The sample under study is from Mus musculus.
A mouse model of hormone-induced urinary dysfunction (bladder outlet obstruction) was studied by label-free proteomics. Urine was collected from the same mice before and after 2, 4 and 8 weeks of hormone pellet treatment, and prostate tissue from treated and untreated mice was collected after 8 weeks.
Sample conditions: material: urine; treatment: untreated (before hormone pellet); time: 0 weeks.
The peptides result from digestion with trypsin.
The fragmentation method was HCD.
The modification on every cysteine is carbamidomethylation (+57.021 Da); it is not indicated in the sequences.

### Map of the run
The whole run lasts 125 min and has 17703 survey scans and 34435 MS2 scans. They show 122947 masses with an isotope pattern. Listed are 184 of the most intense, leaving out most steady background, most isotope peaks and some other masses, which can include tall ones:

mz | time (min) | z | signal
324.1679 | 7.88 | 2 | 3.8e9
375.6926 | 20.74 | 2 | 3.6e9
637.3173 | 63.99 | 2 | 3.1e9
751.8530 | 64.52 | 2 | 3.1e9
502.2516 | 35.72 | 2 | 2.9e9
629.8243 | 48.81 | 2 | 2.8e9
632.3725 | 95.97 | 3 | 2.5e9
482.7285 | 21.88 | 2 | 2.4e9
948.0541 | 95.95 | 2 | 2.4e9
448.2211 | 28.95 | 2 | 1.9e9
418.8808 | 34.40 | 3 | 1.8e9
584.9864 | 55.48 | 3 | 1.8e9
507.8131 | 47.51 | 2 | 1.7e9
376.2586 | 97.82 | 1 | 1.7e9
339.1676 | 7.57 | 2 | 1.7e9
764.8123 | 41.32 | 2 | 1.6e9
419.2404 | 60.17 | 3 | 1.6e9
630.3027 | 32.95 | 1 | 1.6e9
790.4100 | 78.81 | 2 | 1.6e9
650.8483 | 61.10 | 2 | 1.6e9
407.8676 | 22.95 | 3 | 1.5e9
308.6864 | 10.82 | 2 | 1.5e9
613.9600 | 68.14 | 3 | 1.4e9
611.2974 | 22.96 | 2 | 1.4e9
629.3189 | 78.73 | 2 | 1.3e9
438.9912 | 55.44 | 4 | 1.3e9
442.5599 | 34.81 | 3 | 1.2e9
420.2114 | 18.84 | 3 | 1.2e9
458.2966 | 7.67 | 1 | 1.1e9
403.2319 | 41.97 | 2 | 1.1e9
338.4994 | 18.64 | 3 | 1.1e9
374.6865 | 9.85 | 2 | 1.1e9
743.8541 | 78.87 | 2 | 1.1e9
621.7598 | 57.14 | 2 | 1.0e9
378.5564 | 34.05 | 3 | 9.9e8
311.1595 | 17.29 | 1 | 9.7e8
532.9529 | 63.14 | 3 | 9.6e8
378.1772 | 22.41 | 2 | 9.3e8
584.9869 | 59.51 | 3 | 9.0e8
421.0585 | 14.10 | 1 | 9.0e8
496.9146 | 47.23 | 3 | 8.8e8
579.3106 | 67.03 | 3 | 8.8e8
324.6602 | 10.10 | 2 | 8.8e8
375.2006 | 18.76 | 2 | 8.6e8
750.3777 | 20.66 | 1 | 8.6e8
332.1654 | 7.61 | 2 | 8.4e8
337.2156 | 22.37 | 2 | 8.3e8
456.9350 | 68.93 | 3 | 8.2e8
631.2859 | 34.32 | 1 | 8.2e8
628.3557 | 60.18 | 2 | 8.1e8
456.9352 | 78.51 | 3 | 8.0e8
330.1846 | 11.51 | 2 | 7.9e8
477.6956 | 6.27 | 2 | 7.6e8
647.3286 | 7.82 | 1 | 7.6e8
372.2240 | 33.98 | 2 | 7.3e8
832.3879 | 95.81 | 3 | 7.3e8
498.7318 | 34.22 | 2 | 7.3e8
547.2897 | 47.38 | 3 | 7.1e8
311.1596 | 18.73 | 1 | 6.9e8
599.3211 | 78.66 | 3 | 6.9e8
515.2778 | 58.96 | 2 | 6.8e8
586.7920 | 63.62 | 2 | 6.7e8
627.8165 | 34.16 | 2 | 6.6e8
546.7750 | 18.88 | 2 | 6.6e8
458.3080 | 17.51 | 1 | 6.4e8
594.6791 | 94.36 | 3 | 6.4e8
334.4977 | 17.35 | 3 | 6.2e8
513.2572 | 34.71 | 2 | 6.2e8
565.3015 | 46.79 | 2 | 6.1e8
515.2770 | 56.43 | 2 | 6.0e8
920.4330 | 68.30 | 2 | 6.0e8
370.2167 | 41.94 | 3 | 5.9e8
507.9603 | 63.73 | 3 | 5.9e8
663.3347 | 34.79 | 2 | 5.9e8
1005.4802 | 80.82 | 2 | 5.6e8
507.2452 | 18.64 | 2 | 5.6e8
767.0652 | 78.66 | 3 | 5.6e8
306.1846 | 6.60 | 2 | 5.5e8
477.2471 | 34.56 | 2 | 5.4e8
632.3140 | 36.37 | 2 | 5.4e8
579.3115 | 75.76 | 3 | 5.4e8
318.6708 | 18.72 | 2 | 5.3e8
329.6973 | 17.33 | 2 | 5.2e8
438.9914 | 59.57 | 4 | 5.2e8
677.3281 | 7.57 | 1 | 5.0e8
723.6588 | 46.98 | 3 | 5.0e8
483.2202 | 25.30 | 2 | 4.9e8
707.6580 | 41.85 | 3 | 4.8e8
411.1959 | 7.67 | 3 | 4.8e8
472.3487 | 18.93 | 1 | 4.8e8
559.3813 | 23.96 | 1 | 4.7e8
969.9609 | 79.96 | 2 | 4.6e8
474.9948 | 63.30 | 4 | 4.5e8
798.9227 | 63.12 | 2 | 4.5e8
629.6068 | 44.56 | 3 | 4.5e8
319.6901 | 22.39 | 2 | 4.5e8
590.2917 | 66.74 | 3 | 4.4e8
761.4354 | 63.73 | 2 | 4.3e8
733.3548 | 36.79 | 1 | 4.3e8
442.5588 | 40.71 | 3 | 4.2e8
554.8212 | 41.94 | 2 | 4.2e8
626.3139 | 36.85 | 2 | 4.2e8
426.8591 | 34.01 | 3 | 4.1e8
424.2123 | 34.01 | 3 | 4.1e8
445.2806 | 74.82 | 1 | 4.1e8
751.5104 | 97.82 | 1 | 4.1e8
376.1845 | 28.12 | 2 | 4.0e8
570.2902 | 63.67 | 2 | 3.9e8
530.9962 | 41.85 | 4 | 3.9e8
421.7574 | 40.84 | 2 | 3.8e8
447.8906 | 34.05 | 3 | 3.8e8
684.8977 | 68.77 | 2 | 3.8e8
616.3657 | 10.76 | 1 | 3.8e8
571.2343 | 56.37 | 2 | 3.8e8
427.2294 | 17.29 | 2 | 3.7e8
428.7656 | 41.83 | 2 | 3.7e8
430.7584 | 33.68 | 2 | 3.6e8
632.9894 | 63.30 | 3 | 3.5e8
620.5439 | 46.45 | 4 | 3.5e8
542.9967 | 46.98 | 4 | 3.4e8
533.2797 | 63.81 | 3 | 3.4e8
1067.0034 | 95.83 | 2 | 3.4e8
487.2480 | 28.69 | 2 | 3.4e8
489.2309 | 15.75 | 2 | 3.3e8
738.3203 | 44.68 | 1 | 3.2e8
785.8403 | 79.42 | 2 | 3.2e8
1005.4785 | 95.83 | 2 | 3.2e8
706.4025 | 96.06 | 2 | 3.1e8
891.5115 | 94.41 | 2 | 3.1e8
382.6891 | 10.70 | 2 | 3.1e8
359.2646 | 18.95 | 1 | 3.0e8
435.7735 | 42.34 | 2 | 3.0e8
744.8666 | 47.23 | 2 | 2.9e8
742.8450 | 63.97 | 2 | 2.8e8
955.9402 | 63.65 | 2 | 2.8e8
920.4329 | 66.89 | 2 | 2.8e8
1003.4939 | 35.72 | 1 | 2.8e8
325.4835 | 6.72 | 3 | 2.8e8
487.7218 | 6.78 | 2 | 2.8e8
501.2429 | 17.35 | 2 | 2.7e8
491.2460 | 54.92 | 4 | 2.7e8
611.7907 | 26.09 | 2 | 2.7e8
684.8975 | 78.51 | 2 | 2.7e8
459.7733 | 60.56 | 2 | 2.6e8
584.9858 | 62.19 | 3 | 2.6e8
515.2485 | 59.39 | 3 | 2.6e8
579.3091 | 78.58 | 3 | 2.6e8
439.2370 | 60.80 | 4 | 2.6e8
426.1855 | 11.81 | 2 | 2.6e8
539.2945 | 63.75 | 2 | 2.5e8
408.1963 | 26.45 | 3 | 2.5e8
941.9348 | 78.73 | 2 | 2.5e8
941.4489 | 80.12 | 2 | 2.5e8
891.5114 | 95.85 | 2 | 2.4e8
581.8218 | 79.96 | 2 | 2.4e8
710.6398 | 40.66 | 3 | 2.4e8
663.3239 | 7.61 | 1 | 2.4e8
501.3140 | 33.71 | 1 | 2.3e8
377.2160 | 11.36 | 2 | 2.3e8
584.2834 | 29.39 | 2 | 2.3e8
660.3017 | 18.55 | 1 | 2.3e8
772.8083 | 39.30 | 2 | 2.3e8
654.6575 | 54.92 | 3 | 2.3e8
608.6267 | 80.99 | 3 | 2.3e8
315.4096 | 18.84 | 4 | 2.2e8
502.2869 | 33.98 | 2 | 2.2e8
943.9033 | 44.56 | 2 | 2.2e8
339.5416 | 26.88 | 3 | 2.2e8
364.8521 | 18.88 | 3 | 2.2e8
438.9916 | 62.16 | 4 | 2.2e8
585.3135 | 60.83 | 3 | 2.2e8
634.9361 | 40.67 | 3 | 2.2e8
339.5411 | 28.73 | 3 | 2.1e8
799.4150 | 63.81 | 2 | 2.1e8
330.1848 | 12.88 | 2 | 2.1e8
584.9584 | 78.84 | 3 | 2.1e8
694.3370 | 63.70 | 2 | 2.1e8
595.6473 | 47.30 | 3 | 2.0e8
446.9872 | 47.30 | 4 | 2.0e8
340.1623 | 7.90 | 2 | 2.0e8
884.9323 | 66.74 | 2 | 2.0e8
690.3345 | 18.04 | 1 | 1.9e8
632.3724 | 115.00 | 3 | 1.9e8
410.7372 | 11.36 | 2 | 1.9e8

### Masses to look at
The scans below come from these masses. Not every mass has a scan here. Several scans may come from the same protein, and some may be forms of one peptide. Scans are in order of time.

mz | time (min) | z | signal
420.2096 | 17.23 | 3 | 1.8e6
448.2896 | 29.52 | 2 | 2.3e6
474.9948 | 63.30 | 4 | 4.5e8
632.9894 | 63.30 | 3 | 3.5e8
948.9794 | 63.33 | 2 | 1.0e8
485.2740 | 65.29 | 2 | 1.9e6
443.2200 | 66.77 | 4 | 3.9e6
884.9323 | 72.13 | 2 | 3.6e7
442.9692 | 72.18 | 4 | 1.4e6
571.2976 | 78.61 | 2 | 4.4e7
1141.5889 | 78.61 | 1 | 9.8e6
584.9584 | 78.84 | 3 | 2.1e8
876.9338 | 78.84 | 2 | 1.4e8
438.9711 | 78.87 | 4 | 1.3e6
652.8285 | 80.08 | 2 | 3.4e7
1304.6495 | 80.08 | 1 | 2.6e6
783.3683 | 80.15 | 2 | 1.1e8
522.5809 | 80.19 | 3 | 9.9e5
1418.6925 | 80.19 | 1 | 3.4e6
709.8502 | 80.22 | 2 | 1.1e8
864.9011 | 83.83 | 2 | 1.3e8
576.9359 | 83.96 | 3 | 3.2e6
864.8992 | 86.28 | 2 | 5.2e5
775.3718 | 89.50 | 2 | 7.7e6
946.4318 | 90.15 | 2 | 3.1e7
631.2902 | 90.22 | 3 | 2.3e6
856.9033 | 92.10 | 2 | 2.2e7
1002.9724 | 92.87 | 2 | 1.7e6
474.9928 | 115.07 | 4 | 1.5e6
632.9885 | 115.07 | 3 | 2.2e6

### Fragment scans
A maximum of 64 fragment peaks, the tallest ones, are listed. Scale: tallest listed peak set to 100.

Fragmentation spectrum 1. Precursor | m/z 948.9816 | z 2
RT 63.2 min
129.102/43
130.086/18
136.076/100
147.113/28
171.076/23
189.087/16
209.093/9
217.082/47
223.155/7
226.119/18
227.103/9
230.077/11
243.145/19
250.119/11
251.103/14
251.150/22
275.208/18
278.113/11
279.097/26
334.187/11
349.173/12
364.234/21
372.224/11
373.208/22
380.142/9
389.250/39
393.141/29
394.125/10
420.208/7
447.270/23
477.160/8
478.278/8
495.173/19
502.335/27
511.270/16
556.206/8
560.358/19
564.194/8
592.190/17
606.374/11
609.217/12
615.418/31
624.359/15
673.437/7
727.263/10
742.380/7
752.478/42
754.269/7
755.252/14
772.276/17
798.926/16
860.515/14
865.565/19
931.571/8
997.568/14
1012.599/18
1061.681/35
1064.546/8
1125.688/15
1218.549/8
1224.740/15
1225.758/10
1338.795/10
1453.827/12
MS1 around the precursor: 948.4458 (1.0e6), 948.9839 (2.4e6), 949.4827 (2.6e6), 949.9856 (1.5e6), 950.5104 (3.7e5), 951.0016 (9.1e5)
ID: TDYDNYIM[+15.9949]IHLINKK (confidence 0.99)
Source protein: Major urinary protein 3 (Mup3, P04939) (or a close relative)
Fragment assignments: y1-H2O at 129.102, y1-NH3 at 130.086, imm Y at 136.076, y1 at 147.113, a2 at 189.087, b2 at 217.082, internal IH-CO at 223.155, internal DN at 230.077, internal NK at 243.145, internal NY-CO at 250.119, internal DY-CO at 251.103, internal IH at 251.150, y2 at 275.208, internal NY at 278.113, internal DY at 279.097, internal IHL at 364.234, y3-NH3 at 372.224, b3 at 380.142, y3 at 389.250, internal YDN at 393.141, internal DYD at 394.125, b4-H2O at 477.160, internal HLIN at 478.278, b4 at 495.173, y4 at 502.335, internal IM[+15.9949]IH at 511.270, internal YDNY at 556.206, b5-NH3 at 592.190, b5 at 609.217, y5 at 615.418, y6 at 752.478, b6-H2O at 754.269, b6-NH3 at 755.252, b6 at 772.276, y7 at 865.565, y8 at 1012.599, y9-CH4SO at 1061.681, y9 at 1125.688, b10-CH4SO at 1218.549, y10-CH4SO at 1224.740, y11-CH4SO at 1338.795

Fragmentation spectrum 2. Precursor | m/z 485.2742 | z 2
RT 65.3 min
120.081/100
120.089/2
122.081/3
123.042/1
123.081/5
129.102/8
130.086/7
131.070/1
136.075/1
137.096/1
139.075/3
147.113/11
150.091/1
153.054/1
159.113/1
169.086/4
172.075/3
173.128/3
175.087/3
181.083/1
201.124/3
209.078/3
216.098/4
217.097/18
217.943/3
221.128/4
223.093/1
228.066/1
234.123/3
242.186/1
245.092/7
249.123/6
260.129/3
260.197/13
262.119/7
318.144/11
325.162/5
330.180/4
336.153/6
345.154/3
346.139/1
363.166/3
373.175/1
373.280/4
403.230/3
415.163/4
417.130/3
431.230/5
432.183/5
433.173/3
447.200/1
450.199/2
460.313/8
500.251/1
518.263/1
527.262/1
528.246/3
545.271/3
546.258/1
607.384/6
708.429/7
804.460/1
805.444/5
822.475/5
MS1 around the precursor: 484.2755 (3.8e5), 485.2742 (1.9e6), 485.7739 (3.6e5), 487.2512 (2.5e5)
ID: FNTFSILK (confidence 0.99)
Source protein: Major urinary protein 3 (Mup3, P04939)
Fragment assignments: imm F at 120.081, y1-H2O at 129.102, y1-NH3 at 130.086, y1 at 147.113, internal SI-CO at 173.128, internal SI at 201.124, internal NT at 216.098, internal TF-CO at 221.128, a2 at 234.123, y2-H2O at 242.186, b2-NH3 at 245.092, internal TF at 249.123, y2 at 260.197, b2 at 262.119, internal TFS-H2O at 318.144, internal TFS at 336.153, b3-H2O at 345.154, b3-NH3 at 346.139, b3 at 363.166, y3 at 373.280, y7-NH3++ at 403.230, internal NTFS at 450.199, y4 at 460.313, y5 at 607.384, y6 at 708.429, y7-H2O at 804.460, y7-NH3 at 805.444, y7 at 822.475

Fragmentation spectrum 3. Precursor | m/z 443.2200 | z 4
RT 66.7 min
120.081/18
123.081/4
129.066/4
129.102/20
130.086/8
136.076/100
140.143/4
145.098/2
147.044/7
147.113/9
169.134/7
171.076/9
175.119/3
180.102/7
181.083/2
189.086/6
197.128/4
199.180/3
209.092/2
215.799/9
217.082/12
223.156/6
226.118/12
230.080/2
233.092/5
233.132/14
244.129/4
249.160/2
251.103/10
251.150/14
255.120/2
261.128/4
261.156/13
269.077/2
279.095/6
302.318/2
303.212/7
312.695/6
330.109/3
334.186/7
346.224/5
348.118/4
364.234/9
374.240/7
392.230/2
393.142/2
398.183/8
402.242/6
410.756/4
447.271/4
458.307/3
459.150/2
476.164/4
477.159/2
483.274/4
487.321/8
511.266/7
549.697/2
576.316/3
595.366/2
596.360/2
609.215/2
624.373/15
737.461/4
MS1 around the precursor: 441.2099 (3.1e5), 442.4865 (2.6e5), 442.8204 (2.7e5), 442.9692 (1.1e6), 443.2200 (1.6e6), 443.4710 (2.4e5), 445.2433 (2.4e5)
ID: TDYDNYIM[+15.9949]IHLINK via the M+1 peak (confidence 0.99)
Source protein: Major urinary protein 3 (Mup3, P04939) (or a close relative)
Fragment assignments: y1-H2O at 129.102, y1-NH3 at 130.086, imm Y at 136.076, y1 at 147.113, a2 at 189.086, b2 at 217.082, internal IH-CO at 223.156, internal IM[+15.9949]-CO at 233.132, y2-NH3 at 244.129, internal DY-CO at 251.103, internal IH at 251.150, internal IM[+15.9949] at 261.128, y2 at 261.156, internal DY at 279.095, y5++ at 312.695, internal IHL at 364.234, y3 at 374.240, internal YDN at 393.142, internal M[+15.9949]IH at 398.183, b4-H2O at 477.159, y4 at 487.321, internal IM[+15.9949]IH at 511.266, b5 at 609.215, y6 at 737.461

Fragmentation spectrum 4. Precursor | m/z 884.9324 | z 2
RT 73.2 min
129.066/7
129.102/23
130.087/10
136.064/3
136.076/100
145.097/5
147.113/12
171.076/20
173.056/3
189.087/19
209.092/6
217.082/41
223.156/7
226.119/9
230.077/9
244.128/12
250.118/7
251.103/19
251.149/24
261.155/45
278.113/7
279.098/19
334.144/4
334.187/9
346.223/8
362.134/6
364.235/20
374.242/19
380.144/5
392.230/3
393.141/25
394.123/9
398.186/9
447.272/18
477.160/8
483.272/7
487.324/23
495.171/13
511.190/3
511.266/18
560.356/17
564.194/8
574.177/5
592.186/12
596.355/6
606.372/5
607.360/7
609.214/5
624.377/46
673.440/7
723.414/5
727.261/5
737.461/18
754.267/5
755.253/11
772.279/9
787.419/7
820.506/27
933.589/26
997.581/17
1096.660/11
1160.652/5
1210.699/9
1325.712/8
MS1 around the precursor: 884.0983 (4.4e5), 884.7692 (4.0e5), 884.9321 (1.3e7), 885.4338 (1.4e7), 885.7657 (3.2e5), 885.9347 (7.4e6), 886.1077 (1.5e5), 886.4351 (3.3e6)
Against scan 1, the neutral mass is about 128.10 Da lighter. Shared peaks include that scan's b2, b3, b4, b5, b6 and y1. Moved by the same mass: that scan's y3 to 261.155 (y2 here), y4 to 374.242 (y3 here), y5 to 487.324 (y4 here), y6 to 624.377 (y5 here), y7 to 737.461 (y6 here).
ID: TDYDNYIM[+15.9949]IHLINK (confidence 0.99)
Source protein: Major urinary protein 3 (Mup3, P04939) (or a close relative)
Fragment assignments: y1-H2O at 129.102, y1-NH3 at 130.087, imm Y at 136.076, y1 at 147.113, a2 at 189.087, b2 at 217.082, internal IH-CO at 223.156, internal DN at 230.077, y2-NH3 at 244.128, internal NY-CO at 250.118, internal DY-CO at 251.103, internal IH at 251.149, y2 at 261.155, internal NY at 278.113, internal DY at 279.098, b3-H2O at 362.134, internal IHL at 364.235, y3 at 374.242, b3 at 380.144, internal YDN at 393.141, internal DYD at 394.123, internal M[+15.9949]IH at 398.186, b4-H2O at 477.160, y4 at 487.324, b4 at 495.171, internal IM[+15.9949]IH at 511.266, b5-NH3 at 592.186, y5-NH3 at 607.360, b5 at 609.214, y5 at 624.377, y6 at 737.461, b6-H2O at 754.267, b6-NH3 at 755.253, b6 at 772.279, y7-CH4SO at 820.506, y8-CH4SO at 933.589, y8 at 997.581, y9 at 1160.652, y10-CH4SO at 1210.699, y11-CH4SO at 1325.712

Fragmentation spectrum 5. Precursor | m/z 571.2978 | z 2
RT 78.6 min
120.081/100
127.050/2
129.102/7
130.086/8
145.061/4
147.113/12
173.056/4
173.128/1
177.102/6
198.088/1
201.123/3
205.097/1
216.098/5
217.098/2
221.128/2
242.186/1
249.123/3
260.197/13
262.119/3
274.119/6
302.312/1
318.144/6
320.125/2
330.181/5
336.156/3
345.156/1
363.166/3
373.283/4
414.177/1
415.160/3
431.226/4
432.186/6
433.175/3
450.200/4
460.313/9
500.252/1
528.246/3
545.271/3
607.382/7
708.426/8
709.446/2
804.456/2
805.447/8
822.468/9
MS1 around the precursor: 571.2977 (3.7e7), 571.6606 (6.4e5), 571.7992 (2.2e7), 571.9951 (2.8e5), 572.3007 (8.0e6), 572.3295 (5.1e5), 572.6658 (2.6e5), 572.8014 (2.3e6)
Compared with scan 2, the neutral mass is about 172.05 Da heavier. Recurring here: that scan's y1, y2, y3, y4, y5, y6 and y7.
ID: DGFNTFSILK (confidence 0.99)
Source protein: Major urinary protein 3 (Mup3, P04939)
Fragment assignments: imm F at 120.081, y1-H2O at 129.102, y1-NH3 at 130.086, a2 at 145.061, y1 at 147.113, b2 at 173.056, internal SI-CO at 173.128, internal GF-CO at 177.102, internal NT-H2O at 198.088, internal SI at 201.123, internal GF at 205.097, internal NT at 216.098, internal TF-CO at 221.128, y2-H2O at 242.186, internal TF at 249.123, y2 at 260.197, internal FN at 262.119, internal TFS-H2O at 318.144, b3 at 320.125, internal TFS at 336.156, internal FNT-H2O at 345.156, internal FNT at 363.166, y3 at 373.283, internal NTFS at 450.200, y4 at 460.313, y5 at 607.382, y6 at 708.426, y7-H2O at 804.456, y7-NH3 at 805.447, y7 at 822.468

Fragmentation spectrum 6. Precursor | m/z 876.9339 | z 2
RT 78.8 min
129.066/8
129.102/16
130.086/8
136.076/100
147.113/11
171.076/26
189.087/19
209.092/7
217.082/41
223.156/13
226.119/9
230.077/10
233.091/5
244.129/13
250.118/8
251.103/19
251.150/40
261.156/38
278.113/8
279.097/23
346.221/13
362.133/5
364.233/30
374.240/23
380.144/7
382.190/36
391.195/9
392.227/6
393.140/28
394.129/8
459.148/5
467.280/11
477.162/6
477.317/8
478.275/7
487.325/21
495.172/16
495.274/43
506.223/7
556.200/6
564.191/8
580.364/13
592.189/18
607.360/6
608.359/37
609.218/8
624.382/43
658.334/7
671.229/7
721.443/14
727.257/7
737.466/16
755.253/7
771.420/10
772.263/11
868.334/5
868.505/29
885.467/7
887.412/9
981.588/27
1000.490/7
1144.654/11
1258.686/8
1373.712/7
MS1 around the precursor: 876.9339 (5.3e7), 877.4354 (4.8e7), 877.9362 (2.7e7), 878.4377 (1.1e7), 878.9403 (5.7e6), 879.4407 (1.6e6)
Relative to scan 4, the neutral mass is about 16.00 Da lighter. Recurring here: scan 4's b4, b5, y1, y2, y3, y4, y5 and y6. Shifted by that mass: scan 4's y8 to 981.588, y9 to 1144.654.
ID: TDYDNYIMIHLINK (confidence 0.99)
Source protein: Major urinary protein 3 (Mup3, P04939) (or a close relative)
Fragment assignments: y1-H2O at 129.102, y1-NH3 at 130.086, imm Y at 136.076, y1 at 147.113, a2 at 189.087, b2 at 217.082, internal IH-CO at 223.156, internal DN at 230.077, y2-NH3 at 244.129, internal NY-CO at 250.118, internal DY-CO at 251.103, internal IH at 251.150, y2 at 261.156, internal NY at 278.113, internal DY at 279.097, b3-H2O at 362.133, internal IHL at 364.233, y3 at 374.240, b3 at 380.144, internal MIH at 382.190, internal NYI at 391.195, internal YDN at 393.140, b4-H2O at 477.162, internal IHLI at 477.317, internal HLIN at 478.275, y4 at 487.325, b4 at 495.172, internal IMIH at 495.274, internal DNYI at 506.223, internal YDNY at 556.200, b5-NH3 at 592.189, y5-NH3 at 607.360, b5 at 609.218, y5 at 624.382, y6 at 737.466, b6-NH3 at 755.253, b7-NH3 at 868.334, y7 at 868.505, y8 at 981.588, y9 at 1144.654, y10 at 1258.686, y11 at 1373.712

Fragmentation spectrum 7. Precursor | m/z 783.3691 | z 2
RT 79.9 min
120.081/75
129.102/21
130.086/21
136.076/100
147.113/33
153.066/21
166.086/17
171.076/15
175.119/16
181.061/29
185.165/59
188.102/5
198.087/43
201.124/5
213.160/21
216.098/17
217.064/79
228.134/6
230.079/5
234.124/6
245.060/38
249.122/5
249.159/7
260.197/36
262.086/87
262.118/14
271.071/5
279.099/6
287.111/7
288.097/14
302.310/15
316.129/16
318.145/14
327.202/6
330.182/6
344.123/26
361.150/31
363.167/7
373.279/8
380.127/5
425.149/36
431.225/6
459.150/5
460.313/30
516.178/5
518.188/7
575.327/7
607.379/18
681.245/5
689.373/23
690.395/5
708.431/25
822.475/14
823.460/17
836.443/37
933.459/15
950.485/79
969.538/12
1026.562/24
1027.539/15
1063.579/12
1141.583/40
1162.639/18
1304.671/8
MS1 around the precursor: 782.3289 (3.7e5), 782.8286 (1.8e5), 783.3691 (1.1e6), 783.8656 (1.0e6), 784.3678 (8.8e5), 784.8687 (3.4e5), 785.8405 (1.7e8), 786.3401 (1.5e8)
Compared with scan 5, this peptide measures about 424.14 Da heavier. Shared peaks include that scan's y1, y2, y3, y4, y5, y6 and y7.
ID: M[+15.9949]NYDGFNTFSILK (confidence 0.99)
Source protein: Major urinary protein 3 (Mup3, P04939)
Fragment assignments: imm F at 120.081, y1-H2O at 129.102, y1-NH3 at 130.086, imm Y at 136.076, y1 at 147.113, internal NT-CO at 188.102, b2-CH4SO at 198.087, internal SI at 201.124, internal NT at 216.098, internal FN-CO at 234.124, b2-NH3 at 245.060, internal TF at 249.122, y2 at 260.197, b2 at 262.086, internal FN at 262.118, internal YD at 279.099, b3-CH4SO at 361.150, internal FNT at 363.167, y3 at 373.279, b3 at 425.149, y4 at 460.313, y5 at 607.379, y6 at 708.431, y7 at 822.475, y8 at 969.538, y9 at 1026.562, y10 at 1141.583, y11 at 1304.671

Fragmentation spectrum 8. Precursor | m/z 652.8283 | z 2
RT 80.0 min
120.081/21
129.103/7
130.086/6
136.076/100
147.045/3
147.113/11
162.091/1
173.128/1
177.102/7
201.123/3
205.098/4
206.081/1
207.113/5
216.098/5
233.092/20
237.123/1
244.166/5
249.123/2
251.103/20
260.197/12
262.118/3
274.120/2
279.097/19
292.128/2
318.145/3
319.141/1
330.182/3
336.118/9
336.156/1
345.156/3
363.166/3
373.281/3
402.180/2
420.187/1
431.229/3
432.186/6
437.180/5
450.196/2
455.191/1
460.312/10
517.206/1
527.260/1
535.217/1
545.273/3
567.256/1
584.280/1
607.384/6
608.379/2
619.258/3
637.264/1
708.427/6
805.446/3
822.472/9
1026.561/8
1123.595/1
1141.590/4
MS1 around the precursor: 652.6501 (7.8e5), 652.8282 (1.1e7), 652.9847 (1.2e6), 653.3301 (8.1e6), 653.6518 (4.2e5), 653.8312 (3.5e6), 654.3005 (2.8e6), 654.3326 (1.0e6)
Against scan 5, this peptide measures about 163.06 Da heavier. Recurring here: scan 5's y1, y2, y3, y4, y5, y6 and y7. Moved by the same mass: scan 5's b2 to 336.118 (b3 here).
ID: YDGFNTFSILK (confidence 0.99)
Source protein: Major urinary protein 3 (Mup3, P04939)
Fragment assignments: imm F at 120.081, y1-H2O at 129.103, y1-NH3 at 130.086, imm Y at 136.076, y1 at 147.113, internal SI-CO at 173.128, internal GF-CO at 177.102, internal SI at 201.123, internal GF at 205.098, internal NT at 216.098, internal TF at 249.123, a2 at 251.103, y2 at 260.197, internal FN at 262.118, b2 at 279.097, internal TFS-H2O at 318.145, internal GFN at 319.141, b3 at 336.118, internal TFS at 336.156, internal FNT-H2O at 345.156, internal FNT at 363.166, y3 at 373.281, internal GFNT at 420.187, internal NTFS at 450.196, y4 at 460.312, y5 at 607.384, y6 at 708.427, y7-NH3 at 805.446, y7 at 822.472, y9 at 1026.561, y10 at 1141.590

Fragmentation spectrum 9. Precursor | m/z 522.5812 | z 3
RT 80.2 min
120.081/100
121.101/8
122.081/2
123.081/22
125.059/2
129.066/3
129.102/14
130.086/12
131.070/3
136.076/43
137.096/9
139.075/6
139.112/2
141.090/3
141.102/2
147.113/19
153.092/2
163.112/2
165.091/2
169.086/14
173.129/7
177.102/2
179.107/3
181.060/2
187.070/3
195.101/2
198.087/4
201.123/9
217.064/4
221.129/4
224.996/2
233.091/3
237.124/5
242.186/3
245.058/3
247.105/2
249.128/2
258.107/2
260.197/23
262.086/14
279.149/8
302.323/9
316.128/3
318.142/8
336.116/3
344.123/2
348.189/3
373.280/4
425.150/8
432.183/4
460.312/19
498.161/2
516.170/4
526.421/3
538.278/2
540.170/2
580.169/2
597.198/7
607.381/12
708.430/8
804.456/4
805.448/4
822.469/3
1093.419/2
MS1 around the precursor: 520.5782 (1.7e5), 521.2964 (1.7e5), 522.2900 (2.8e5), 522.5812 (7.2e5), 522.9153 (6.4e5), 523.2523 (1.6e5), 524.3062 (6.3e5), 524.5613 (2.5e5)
Same neutral mass as scan 7, at another charge and at about the same time. Recurring here: that scan's b3, y1, y2, y3, y4, y5, y6 and y7.
ID: M[+15.9949]NYDGFNTFSILK (confidence 0.99)
Source protein: Major urinary protein 3 (Mup3, P04939)
Fragment assignments: imm F at 120.081, y1-H2O at 129.102, y1-NH3 at 130.086, imm Y at 136.076, y1 at 147.113, internal SI-CO at 173.129, b2-CH4SO at 198.087, internal SI at 201.123, y2-H2O at 242.186, b2-NH3 at 245.058, y2 at 260.197, b2 at 262.086, internal YDG at 336.116, internal FSI at 348.189, y3 at 373.280, b3 at 425.150, y4 at 460.312, b4 at 540.170, b5-NH3 at 580.169, b5 at 597.198, y5 at 607.381, y6 at 708.430, y7-H2O at 804.456, y7-NH3 at 805.448, y7 at 822.469

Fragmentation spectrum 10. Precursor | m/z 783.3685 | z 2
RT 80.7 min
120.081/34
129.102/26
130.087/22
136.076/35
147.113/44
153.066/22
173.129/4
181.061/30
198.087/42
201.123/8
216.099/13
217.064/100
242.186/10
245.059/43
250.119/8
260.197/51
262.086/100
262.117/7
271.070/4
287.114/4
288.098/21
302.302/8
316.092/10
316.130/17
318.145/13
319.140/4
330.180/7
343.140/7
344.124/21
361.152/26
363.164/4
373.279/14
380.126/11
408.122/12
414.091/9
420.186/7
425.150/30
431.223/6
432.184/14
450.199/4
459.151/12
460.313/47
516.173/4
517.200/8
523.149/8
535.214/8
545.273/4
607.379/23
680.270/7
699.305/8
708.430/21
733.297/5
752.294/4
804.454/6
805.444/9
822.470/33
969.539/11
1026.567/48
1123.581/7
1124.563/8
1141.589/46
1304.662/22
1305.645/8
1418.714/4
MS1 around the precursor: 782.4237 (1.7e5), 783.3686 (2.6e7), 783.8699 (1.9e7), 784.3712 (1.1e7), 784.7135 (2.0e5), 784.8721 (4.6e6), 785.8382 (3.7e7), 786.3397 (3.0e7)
Same neutral mass as scan 9, in a different charge state and at about the same time. The peaks in common include that scan's b3, y1, y2, y3, y4, y5, y6 and y7.
ID: M[+15.9949]NYDGFNTFSILK (confidence 0.99)
Source protein: Major urinary protein 3 (Mup3, P04939)
Fragment assignments: imm F at 120.081, y1-H2O at 129.102, y1-NH3 at 130.087, imm Y at 136.076, y1 at 147.113, internal SI-CO at 173.129, b2-CH4SO at 198.087, internal SI at 201.123, internal NT at 216.099, y2-H2O at 242.186, b2-NH3 at 245.059, y2 at 260.197, b2 at 262.086, internal FN at 262.117, internal GFN at 319.140, b3-CH4SO at 361.152, internal FNT at 363.164, y3 at 373.279, b3-NH3 at 408.122, internal GFNT at 420.186, b3 at 425.150, internal NTFS at 450.199, y4 at 460.313, b4-NH3 at 523.149, y5 at 607.379, b6-CH4SO at 680.270, y6 at 708.430, y7-H2O at 804.454, y7-NH3 at 805.444, y7 at 822.470, y8 at 969.539, y9 at 1026.567, y10-H2O at 1123.581, y10-NH3 at 1124.563, y10 at 1141.589, y11 at 1304.662

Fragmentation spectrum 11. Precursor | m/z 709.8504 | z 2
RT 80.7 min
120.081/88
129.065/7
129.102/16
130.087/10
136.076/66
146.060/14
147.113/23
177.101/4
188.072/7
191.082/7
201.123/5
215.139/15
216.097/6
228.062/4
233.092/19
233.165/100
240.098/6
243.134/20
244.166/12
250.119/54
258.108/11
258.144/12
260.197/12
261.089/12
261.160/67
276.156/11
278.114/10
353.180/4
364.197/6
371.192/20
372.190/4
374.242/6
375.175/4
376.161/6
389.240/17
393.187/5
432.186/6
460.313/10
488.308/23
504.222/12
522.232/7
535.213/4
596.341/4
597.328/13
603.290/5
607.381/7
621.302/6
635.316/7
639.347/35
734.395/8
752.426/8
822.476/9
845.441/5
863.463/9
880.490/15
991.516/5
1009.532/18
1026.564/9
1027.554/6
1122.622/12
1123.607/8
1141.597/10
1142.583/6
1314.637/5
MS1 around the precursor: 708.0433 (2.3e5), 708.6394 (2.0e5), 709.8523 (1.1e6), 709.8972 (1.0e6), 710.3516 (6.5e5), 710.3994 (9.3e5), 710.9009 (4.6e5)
Against scan 8, the neutral mass is about 114.04 Da heavier. Shared peaks include that scan's y1, y2, y4, y5, y7, y9 and y10.
ID: NYDGFNTFSILK (confidence 0.99)
Source protein: Major urinary protein 3 (Mup3, P04939)
Fragment assignments: imm F at 120.081, y1-H2O at 129.102, y1-NH3 at 130.087, imm Y at 136.076, y1 at 147.113, a2 at 250.119, y2 at 260.197, b2-NH3 at 261.089, b2 at 278.114, y4 at 460.313, y5 at 607.381, y7 at 822.476, y9-NH3 at 1009.532, y9 at 1026.564, y10 at 1141.597

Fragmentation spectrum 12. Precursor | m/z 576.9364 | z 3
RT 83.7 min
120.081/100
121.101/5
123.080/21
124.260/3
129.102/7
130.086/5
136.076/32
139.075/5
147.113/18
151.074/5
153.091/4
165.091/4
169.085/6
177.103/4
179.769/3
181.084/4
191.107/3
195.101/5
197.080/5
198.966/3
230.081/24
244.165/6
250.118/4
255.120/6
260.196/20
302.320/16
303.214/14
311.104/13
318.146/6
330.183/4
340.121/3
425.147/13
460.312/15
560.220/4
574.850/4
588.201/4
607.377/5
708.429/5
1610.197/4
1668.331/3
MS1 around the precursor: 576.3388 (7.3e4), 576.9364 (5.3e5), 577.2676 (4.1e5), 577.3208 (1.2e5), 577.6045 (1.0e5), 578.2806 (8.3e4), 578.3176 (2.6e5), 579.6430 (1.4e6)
Compared with scan 7, the neutral mass is about 163.06 Da heavier. Shared peaks include scan 7's y1, y2, y4, y5 and y6. Moved by the same mass: that scan's b2 to 425.147 (b3 here), b3 to 588.201 (b4 here).
ID: YM[+15.9949]NYDGFNTFSILK (confidence 0.99)
Source protein: Major urinary protein 3 (Mup3, P04939)
Fragment assignments: imm F at 120.081, y1-H2O at 129.102, y1-NH3 at 130.086, imm Y at 136.076, y1 at 147.113, y2 at 260.196, b2 at 311.104, b3 at 425.147, y4 at 460.312, b4 at 588.201, y5 at 607.377, y6 at 708.429

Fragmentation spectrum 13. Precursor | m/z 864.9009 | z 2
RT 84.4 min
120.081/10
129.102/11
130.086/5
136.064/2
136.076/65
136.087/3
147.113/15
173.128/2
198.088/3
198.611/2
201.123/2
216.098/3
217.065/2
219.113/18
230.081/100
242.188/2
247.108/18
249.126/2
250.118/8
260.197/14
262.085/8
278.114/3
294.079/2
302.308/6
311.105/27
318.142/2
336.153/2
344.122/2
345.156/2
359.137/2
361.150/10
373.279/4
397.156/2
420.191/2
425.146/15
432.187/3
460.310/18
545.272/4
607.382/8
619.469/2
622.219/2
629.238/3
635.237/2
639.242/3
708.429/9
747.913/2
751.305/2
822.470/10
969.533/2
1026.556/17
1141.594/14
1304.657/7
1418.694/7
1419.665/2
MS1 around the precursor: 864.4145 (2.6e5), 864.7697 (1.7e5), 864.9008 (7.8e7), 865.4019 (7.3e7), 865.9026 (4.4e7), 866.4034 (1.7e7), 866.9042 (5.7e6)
The same neutral mass as scan 12, in a different charge state. Recurring here: that scan's b2, b3, y1, y2, y4, y5 and y6.
ID: YM[+15.9949]NYDGFNTFSILK (confidence 0.99)
Source protein: Major urinary protein 3 (Mup3, P04939)
Fragment assignments: imm F at 120.081, y1-H2O at 129.102, y1-NH3 at 130.086, imm Y at 136.076, y1 at 147.113, internal SI-CO at 173.128, internal NT-H2O at 198.088, internal SI at 201.123, internal NT at 216.098, y2-H2O at 242.188, b2-CH4SO at 247.108, internal NY-CO at 250.118, y2 at 260.197, internal M[+15.9949]N at 262.085, internal NY at 278.114, b2 at 311.105, internal TFS-H2O at 318.142, internal TFS at 336.153, b3-CH4SO at 361.150, y3 at 373.279, a3 at 397.156, b3 at 425.146, y4 at 460.310, y5 at 607.382, b5-CH4SO at 639.242, y6 at 708.429, y7 at 822.470, y8 at 969.533, y9 at 1026.556, y10 at 1141.594, y11 at 1304.657, y12 at 1418.694

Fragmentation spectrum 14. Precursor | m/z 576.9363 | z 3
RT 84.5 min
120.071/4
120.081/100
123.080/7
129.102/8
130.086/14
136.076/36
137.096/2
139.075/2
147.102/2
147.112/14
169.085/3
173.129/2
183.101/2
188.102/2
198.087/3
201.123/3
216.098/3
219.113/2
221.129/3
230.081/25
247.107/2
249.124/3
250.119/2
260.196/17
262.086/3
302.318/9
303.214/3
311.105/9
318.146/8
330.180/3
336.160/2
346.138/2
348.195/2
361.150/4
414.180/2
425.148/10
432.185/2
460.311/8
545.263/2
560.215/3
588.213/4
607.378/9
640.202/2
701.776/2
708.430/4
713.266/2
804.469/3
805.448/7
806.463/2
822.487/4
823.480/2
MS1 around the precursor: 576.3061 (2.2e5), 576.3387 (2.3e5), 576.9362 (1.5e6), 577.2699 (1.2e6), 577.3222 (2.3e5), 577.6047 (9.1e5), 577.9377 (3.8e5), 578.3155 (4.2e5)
The same neutral mass as scan 13, in a different charge state and at about the same time. Shared peaks include that scan's b2, b3, y1, y2, y4, y5 and y6.
ID: YM[+15.9949]NYDGFNTFSILK (confidence 0.99)
Source protein: Major urinary protein 3 (Mup3, P04939)
Fragment assignments: imm F at 120.081, y1-H2O at 129.102, y1-NH3 at 130.086, imm Y at 136.076, y1 at 147.112, internal SI-CO at 173.129, internal NT-CO at 188.102, internal NT-H2O at 198.087, internal SI at 201.123, internal NT at 216.098, internal TF-CO at 221.129, b2-CH4SO at 247.107, internal TF at 249.124, y2 at 260.196, internal M[+15.9949]N at 262.086, b2 at 311.105, b3-CH4SO at 361.150, b3 at 425.148, y4 at 460.311, a4 at 560.215, b4 at 588.213, y5 at 607.378, y6 at 708.430, y7-H2O at 804.469, y7-NH3 at 805.448

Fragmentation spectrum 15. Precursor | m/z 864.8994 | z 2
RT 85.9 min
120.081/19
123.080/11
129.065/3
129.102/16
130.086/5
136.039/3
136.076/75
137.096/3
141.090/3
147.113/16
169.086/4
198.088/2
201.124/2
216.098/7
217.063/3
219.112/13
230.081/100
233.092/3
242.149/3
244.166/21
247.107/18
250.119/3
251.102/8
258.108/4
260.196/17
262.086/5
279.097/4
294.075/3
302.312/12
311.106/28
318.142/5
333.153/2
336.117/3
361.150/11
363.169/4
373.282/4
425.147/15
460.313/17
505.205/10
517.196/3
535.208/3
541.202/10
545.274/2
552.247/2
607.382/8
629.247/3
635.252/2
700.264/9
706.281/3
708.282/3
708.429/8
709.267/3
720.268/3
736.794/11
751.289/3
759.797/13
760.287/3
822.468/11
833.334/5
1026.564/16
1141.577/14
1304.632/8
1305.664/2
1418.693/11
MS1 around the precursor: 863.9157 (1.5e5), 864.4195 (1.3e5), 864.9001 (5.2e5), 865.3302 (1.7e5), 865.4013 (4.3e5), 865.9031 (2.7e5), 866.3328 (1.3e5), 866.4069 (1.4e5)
Same neutral mass as scan 14, at another charge. Shared peaks include scan 14's b2, b3, y1, y2, y4, y5 and y6.
ID: YM[+15.9949]NYDGFNTFSILK (confidence 0.99)
Source protein: Major urinary protein 3 (Mup3, P04939)
Fragment assignments: imm F at 120.081, y1-H2O at 129.102, y1-NH3 at 130.086, imm Y at 136.076, y1 at 147.113, internal NT-H2O at 198.088, internal SI at 201.124, internal NT at 216.098, b2-CH4SO at 247.107, internal YD-CO at 251.102, y2 at 260.196, internal M[+15.9949]N at 262.086, internal YD at 279.097, b2 at 311.106, internal YDG at 336.117, b3-CH4SO at 361.150, internal FNT at 363.169, y3 at 373.282, b3 at 425.147, y4 at 460.313, y5 at 607.382, y6 at 708.429, y7 at 822.468, y9 at 1026.564, y10 at 1141.577, y11 at 1304.632, y12 at 1418.693

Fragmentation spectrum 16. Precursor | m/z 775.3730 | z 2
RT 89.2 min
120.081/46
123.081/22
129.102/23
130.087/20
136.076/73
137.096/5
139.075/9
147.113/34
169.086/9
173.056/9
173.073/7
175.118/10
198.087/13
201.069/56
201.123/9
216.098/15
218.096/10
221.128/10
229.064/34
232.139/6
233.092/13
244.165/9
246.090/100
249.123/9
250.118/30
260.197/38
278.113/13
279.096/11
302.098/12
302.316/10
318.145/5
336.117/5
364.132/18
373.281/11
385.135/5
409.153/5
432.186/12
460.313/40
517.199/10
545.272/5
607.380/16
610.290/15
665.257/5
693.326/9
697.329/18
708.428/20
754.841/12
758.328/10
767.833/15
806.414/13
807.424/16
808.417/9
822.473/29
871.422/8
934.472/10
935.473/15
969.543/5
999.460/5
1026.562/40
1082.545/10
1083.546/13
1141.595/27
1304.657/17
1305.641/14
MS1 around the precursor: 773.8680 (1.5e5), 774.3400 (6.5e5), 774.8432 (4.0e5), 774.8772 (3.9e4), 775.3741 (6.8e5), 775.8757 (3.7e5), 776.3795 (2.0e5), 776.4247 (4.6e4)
Against scan 9, the neutral mass is about 15.99 Da lighter. Shared peaks include that scan's y1, y2, y3, y4, y5, y6 and y7. Moved by the same mass: scan 9's b2 to 246.090, b3 to 409.153.
ID: MNYDGFNTFSILK (confidence 0.99)
Source protein: Major urinary protein 3 (Mup3, P04939)
Fragment assignments: imm F at 120.081, y1-H2O at 129.102, y1-NH3 at 130.087, imm Y at 136.076, y1 at 147.113, internal DG at 173.056, internal NT-H2O at 198.087, internal SI at 201.123, internal NT at 216.098, a2 at 218.096, internal TF-CO at 221.128, b2-NH3 at 229.064, b2 at 246.090, internal TF at 249.123, internal NY-CO at 250.118, y2 at 260.197, internal NY at 278.113, internal YD at 279.096, internal YDG at 336.117, y3 at 373.281, b3 at 409.153, y4 at 460.313, y5 at 607.380, y6 at 708.428, y7 at 822.473, y8 at 969.543, y9 at 1026.562, y10 at 1141.595, y11 at 1304.657

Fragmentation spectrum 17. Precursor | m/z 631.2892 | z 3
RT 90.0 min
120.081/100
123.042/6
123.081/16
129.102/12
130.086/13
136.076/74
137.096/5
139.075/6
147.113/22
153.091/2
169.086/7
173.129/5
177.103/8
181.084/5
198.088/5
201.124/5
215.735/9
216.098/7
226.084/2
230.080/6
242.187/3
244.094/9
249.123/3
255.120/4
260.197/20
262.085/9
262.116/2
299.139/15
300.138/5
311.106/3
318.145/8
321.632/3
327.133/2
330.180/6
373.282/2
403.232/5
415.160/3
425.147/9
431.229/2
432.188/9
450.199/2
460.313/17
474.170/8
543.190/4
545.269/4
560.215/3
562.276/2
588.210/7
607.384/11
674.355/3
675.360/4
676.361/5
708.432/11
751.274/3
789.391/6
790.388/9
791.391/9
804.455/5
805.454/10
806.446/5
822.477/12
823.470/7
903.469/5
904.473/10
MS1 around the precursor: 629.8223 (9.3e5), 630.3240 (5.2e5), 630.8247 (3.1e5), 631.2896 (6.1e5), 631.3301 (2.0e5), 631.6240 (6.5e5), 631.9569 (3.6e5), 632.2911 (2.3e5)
Relative to scan 12, the neutral mass is about 163.06 Da heavier. Shared peaks include that scan's y1, y2, y4, y5 and y6. Shifted by that mass: that scan's b2 to 474.170 (b3 here), b3 to 588.210 (b4 here), b4 to 751.274 (b5 here).
ID: YYM[+15.9949]NYDGFNTFSILK (confidence 0.99)
Source protein: Major urinary protein 3 (Mup3, P04939)
Fragment assignments: imm F at 120.081, y1-H2O at 129.102, y1-NH3 at 130.086, imm Y at 136.076, y1 at 147.113, internal SI-CO at 173.129, internal NT-H2O at 198.088, internal SI at 201.124, internal NT at 216.098, y2-H2O at 242.187, internal TF at 249.123, y2 at 260.197, internal M[+15.9949]N at 262.085, internal FN at 262.116, a2 at 299.139, internal YM[+15.9949] at 311.106, b2 at 327.133, y3 at 373.282, y7-NH3++ at 403.232, internal YM[+15.9949]N at 425.147, internal NTFS at 450.199, y4 at 460.313, b3 at 474.170, a4 at 560.215, b4 at 588.210, y5 at 607.384, y6 at 708.432, b5 at 751.274, y7-H2O at 804.455, y7-NH3 at 805.454, y7 at 822.477

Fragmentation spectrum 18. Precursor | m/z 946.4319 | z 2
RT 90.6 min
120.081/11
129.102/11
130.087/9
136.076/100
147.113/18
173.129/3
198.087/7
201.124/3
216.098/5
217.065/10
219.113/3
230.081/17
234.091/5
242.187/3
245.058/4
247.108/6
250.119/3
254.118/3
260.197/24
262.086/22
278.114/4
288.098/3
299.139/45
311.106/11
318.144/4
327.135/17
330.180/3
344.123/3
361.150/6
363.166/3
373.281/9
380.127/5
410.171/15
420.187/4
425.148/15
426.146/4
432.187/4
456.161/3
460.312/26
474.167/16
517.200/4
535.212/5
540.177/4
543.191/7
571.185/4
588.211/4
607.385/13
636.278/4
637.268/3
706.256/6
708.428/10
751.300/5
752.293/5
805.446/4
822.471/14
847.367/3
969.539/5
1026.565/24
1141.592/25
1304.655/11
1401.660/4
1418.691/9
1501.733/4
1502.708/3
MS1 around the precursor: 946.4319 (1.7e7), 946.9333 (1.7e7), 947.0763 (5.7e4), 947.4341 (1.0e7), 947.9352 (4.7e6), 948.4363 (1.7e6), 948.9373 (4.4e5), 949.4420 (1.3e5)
Same neutral mass as scan 17, in a different charge state. Recurring here: that scan's b4, y1, y2, y3, y4, y5, y6 and y7.
ID: YYM[+15.9949]NYDGFNTFSILK (confidence 0.99)
Source protein: Major urinary protein 3 (Mup3, P04939)
Fragment assignments: imm F at 120.081, y1-H2O at 129.102, y1-NH3 at 130.087, imm Y at 136.076, y1 at 147.113, internal SI-CO at 173.129, internal NT-H2O at 198.087, internal SI at 201.124, internal NT at 216.098, internal M[+15.9949]N-CO at 234.091, y2-H2O at 242.187, internal NY-CO at 250.119, y2 at 260.197, internal M[+15.9949]N at 262.086, internal NY at 278.114, a2 at 299.139, internal YM[+15.9949] at 311.106, b2 at 327.135, internal FNT at 363.166, y3 at 373.281, b3-CH4SO at 410.171, internal GFNT at 420.187, internal YM[+15.9949]N at 425.148, b3-H2O at 456.161, y4 at 460.312, b3 at 474.167, internal M[+15.9949]NYD at 540.177, b4-NH3 at 571.185, b4 at 588.211, y5 at 607.385, y6 at 708.428, y7-NH3 at 805.446, y7 at 822.471, y8 at 969.539, y9 at 1026.565, y10 at 1141.592, y11 at 1304.655, y12-NH3 at 1401.660, y12 at 1418.691, y13-CH4SO at 1501.733

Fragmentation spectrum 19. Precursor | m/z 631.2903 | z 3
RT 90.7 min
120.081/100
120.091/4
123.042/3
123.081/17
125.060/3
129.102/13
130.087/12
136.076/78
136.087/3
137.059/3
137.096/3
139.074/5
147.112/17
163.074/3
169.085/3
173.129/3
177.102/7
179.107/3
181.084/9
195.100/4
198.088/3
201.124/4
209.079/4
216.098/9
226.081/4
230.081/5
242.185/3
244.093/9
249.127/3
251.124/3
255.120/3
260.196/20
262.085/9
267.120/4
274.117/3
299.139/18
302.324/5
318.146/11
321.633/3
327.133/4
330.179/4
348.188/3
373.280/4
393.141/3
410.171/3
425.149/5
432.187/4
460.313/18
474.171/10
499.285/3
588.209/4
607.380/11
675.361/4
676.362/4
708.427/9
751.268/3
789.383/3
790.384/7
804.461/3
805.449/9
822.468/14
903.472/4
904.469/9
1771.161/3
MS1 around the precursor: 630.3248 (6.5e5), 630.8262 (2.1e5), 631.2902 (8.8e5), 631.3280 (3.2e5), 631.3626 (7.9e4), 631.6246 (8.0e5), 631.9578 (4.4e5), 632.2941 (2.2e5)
Same neutral mass as scan 18, in a different charge state and at about the same time. Recurring here: scan 18's b4, y1, y2, y3, y4, y5, y6 and y7.
ID: YYM[+15.9949]NYDGFNTFSILK (confidence 0.99)
Source protein: Major urinary protein 3 (Mup3, P04939)
Fragment assignments: imm F at 120.081, y1-H2O at 129.102, y1-NH3 at 130.087, imm Y at 136.076, y1 at 147.112, internal SI-CO at 173.129, internal NT-H2O at 198.088, internal SI at 201.124, internal NT at 216.098, y2-H2O at 242.185, y2 at 260.196, internal M[+15.9949]N at 262.085, a2 at 299.139, b2 at 327.133, internal FSI-H2O at 330.179, internal FSI at 348.188, y3 at 373.280, internal NYD at 393.141, b3-CH4SO at 410.171, internal YM[+15.9949]N at 425.149, y4 at 460.313, b3 at 474.171, b4 at 588.209, y5 at 607.380, y6 at 708.427, b5 at 751.268, y7-H2O at 804.461, y7-NH3 at 805.449, y7 at 822.468

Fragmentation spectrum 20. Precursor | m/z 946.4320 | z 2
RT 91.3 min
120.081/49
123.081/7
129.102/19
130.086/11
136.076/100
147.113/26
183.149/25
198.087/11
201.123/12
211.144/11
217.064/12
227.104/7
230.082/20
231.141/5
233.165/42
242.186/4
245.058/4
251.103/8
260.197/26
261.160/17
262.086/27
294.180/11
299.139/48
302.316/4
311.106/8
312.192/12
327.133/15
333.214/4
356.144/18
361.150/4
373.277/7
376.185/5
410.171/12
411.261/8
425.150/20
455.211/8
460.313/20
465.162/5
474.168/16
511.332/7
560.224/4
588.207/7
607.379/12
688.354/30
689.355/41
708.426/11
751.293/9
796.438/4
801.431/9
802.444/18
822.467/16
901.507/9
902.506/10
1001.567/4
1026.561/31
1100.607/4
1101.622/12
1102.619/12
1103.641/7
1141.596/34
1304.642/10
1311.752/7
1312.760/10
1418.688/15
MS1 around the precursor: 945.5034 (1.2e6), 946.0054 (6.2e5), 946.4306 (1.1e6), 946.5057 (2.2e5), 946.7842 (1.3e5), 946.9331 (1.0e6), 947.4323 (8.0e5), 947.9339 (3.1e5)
Same precursor as scan 18. Shared peaks include that scan's y4, y5, y6, y7, y9, y10, y11 and y12.
ID: YYM[+15.9949]NYDGFNTFSILK (confidence 0.99)
Source protein: Major urinary protein 3 (Mup3, P04939)
Fragment assignments: imm F at 120.081, y1-H2O at 129.102, y1-NH3 at 130.086, imm Y at 136.076, y1 at 147.113, internal SI at 201.123, y2-H2O at 242.186, y2 at 260.197, internal M[+15.9949]N at 262.086, a2 at 299.139, internal YM[+15.9949] at 311.106, b2 at 327.133, y3 at 373.277, b3-CH4SO at 410.171, internal YM[+15.9949]N at 425.150, y4 at 460.313, b3 at 474.168, b4 at 588.207, y5 at 607.379, y6 at 708.426, y7 at 822.467, y9 at 1026.561, y10 at 1141.596, y11 at 1304.642, y12 at 1418.688

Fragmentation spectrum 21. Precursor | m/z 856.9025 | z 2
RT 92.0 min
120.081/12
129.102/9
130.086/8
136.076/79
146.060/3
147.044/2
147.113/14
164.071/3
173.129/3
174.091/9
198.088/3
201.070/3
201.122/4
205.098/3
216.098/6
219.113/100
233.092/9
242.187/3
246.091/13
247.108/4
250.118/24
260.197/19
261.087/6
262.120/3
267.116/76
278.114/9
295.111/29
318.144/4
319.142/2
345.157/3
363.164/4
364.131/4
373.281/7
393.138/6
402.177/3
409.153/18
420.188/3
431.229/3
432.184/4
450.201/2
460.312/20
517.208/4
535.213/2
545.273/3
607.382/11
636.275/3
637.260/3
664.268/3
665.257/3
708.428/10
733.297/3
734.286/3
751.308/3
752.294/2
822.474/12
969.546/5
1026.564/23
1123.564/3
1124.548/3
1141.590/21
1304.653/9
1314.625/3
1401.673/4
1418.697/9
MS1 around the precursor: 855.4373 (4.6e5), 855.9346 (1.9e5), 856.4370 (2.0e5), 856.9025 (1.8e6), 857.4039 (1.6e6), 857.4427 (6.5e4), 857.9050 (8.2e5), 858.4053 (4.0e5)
Relative to scan 15, this peptide measures about 15.99 Da lighter. Shared peaks include scan 15's y4, y5, y6, y7, y9, y10, y11 and y12. Moved by the same mass: that scan's b2 to 295.111, b3 to 409.153.
ID: YMNYDGFNTFSILK (confidence 0.99)
Source protein: Major urinary protein 3 (Mup3, P04939)
Fragment assignments: imm F at 120.081, y1-H2O at 129.102, y1-NH3 at 130.086, imm Y at 136.076, y1 at 147.113, internal SI-CO at 173.129, internal NT-H2O at 198.088, internal SI at 201.122, internal GF at 205.098, internal NT at 216.098, y2-H2O at 242.187, internal MN at 246.091, internal NY-CO at 250.118, y2 at 260.197, internal FN at 262.120, a2 at 267.116, internal NY at 278.114, b2 at 295.111, internal GFN at 319.142, internal FNT-H2O at 345.157, internal FNT at 363.164, y3 at 373.281, internal NYD at 393.138, b3 at 409.153, internal GFNT at 420.188, internal NTFS at 450.201, y4 at 460.312, y5 at 607.382, y6 at 708.428, y7 at 822.474, y8 at 969.546, y9 at 1026.564, y10 at 1141.590, y11 at 1304.653, y12-NH3 at 1401.673, y12 at 1418.697

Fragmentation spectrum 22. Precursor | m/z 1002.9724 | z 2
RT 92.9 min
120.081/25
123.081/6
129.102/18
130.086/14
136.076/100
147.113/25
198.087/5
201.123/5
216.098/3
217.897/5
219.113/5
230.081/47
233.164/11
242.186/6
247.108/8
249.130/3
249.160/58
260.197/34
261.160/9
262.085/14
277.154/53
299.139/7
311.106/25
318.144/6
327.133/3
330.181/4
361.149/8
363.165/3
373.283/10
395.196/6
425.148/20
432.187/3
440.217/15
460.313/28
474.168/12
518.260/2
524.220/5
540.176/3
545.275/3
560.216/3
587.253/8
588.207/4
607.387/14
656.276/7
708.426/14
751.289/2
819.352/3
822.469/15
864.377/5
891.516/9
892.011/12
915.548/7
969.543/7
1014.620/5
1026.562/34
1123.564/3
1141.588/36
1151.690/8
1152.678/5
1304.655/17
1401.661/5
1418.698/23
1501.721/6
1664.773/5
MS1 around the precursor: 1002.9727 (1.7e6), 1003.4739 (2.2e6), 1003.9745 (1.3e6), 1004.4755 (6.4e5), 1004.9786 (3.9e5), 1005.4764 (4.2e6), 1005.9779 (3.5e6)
Compared with scan 20, this peptide measures about 113.08 Da heavier. The peaks in common include that scan's y4, y5, y6, y7, y9, y10, y11 and y12. Moved by the same mass: that scan's b2 to 440.217 (b3 here), b3 to 587.253 (b4 here).
ID: IYYM[+15.9949]NYDGFNTFSILK (confidence 0.99)
Source protein: Major urinary protein 3 (Mup3, P04939)
Fragment assignments: imm F at 120.081, y1-H2O at 129.102, y1-NH3 at 130.086, imm Y at 136.076, y1 at 147.113, internal NT-H2O at 198.087, internal SI at 201.123, internal NT at 216.098, y2-H2O at 242.186, a2 at 249.160, y2 at 260.197, internal M[+15.9949]N at 262.085, b2 at 277.154, internal YY-CO at 299.139, internal YM[+15.9949] at 311.106, internal YY at 327.133, internal FNT at 363.165, y3 at 373.283, internal YM[+15.9949]N at 425.148, b3 at 440.217, y4 at 460.313, internal YYM[+15.9949] at 474.168, internal M[+15.9949]NYD at 540.176, b4 at 587.253, y5 at 607.387, y6 at 708.426, y7 at 822.469, y8 at 969.543, y9 at 1026.562, y10-H2O at 1123.564, y10 at 1141.588, y11 at 1304.655, y12-NH3 at 1401.661, y12 at 1418.698

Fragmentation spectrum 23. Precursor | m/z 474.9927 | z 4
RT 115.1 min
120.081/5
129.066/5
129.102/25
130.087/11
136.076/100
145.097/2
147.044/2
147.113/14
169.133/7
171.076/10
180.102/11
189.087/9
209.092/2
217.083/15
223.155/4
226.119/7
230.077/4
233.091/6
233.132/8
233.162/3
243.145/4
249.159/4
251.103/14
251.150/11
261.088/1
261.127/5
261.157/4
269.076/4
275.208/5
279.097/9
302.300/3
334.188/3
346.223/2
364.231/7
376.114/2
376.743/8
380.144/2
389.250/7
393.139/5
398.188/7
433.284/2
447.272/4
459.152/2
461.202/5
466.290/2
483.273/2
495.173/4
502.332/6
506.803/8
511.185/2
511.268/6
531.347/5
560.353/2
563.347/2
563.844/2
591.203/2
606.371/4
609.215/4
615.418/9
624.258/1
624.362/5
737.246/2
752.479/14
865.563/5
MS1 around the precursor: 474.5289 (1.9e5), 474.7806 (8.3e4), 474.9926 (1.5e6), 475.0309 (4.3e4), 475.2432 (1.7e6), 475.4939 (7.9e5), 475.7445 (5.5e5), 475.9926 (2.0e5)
The same neutral mass as scan 1, at another charge, but 52 min later. Recurring here: that scan's b5, y1, y2, y3, y4, y5, y6 and y7.
ID: TDYDNYIM[+15.9949]IHLINKK (confidence 0.99)
Source protein: Major urinary protein 3 (Mup3, P04939) (or a close relative)
Fragment assignments: y1-H2O at 129.102, y1-NH3 at 130.087, imm Y at 136.076, y1 at 147.113, a2 at 189.087, b2 at 217.083, internal IH-CO at 223.155, internal DN at 230.077, internal IM[+15.9949]-CO at 233.132, internal NK at 243.145, internal DY-CO at 251.103, internal IH at 251.150, internal IM[+15.9949] at 261.127, y2 at 275.208, internal DY at 279.097, y6++ at 376.743, b3 at 380.144, y3 at 389.250, internal YDN at 393.139, internal M[+15.9949]IH at 398.188, y7++ at 433.284, b4 at 495.173, y4 at 502.332, y8++ at 506.803, internal IM[+15.9949]IH at 511.268, y9-CH4SO++ at 531.347, y9++ at 563.347, y9++ isotope at 563.844, b5-H2O at 591.203, b5 at 609.215, y5 at 615.418, y6 at 752.479, y7 at 865.563

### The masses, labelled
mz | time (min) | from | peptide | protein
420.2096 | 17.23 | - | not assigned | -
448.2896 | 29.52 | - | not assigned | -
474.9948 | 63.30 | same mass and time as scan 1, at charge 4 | TDYDNYIM[+15.9949]IHLINKK | Mup3 (or a close relative)
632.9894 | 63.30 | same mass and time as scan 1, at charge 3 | TDYDNYIM[+15.9949]IHLINKK | Mup3 (or a close relative)
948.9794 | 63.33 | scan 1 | TDYDNYIM[+15.9949]IHLINKK | Mup3 (or a close relative)
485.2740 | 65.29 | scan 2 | FNTFSILK | Mup3
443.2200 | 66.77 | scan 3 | TDYDNYIM[+15.9949]IHLINK via the M+1 peak | Mup3 (or a close relative)
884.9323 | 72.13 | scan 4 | TDYDNYIM[+15.9949]IHLINK | Mup3 (or a close relative)
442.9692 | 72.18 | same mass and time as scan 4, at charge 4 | TDYDNYIM[+15.9949]IHLINK | Mup3 (or a close relative)
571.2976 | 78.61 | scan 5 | DGFNTFSILK | Mup3
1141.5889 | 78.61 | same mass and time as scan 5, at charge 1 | DGFNTFSILK | Mup3
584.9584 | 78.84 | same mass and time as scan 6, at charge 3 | TDYDNYIMIHLINK | Mup3 (or a close relative)
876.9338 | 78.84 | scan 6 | TDYDNYIMIHLINK | Mup3 (or a close relative)
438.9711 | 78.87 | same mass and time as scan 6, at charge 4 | TDYDNYIMIHLINK | Mup3 (or a close relative)
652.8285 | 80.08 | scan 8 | YDGFNTFSILK | Mup3
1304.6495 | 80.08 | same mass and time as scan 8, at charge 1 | YDGFNTFSILK | Mup3
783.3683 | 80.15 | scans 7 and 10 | M[+15.9949]NYDGFNTFSILK | Mup3
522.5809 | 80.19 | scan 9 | M[+15.9949]NYDGFNTFSILK | Mup3
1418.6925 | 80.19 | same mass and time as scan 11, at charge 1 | NYDGFNTFSILK | Mup3
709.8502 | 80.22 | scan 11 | NYDGFNTFSILK | Mup3
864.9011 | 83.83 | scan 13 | YM[+15.9949]NYDGFNTFSILK | Mup3
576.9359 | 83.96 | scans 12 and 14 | YM[+15.9949]NYDGFNTFSILK | Mup3
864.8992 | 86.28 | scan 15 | YM[+15.9949]NYDGFNTFSILK | Mup3
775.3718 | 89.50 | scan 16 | MNYDGFNTFSILK | Mup3
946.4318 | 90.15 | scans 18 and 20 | YYM[+15.9949]NYDGFNTFSILK | Mup3
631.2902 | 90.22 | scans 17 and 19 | YYM[+15.9949]NYDGFNTFSILK | Mup3
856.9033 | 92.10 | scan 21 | YMNYDGFNTFSILK | Mup3
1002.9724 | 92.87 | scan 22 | IYYM[+15.9949]NYDGFNTFSILK | Mup3
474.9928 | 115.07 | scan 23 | TDYDNYIM[+15.9949]IHLINKK | Mup3 (or a close relative)
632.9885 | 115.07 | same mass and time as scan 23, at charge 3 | TDYDNYIM[+15.9949]IHLINKK | Mup3 (or a close relative)

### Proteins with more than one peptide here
- Scans 1, 2, 3, 4, 5, 6, 7, 8, 9, 10, 11, 12, 13, 14, 15, 16, 17, 18, 19, 20, 21, 22 and 23: 10 peptides of Major urinary protein 3 (Mup3, P04939). These scans cover residues 101-131 of its 184 residues. 2 of the peptides could also come from a close relative.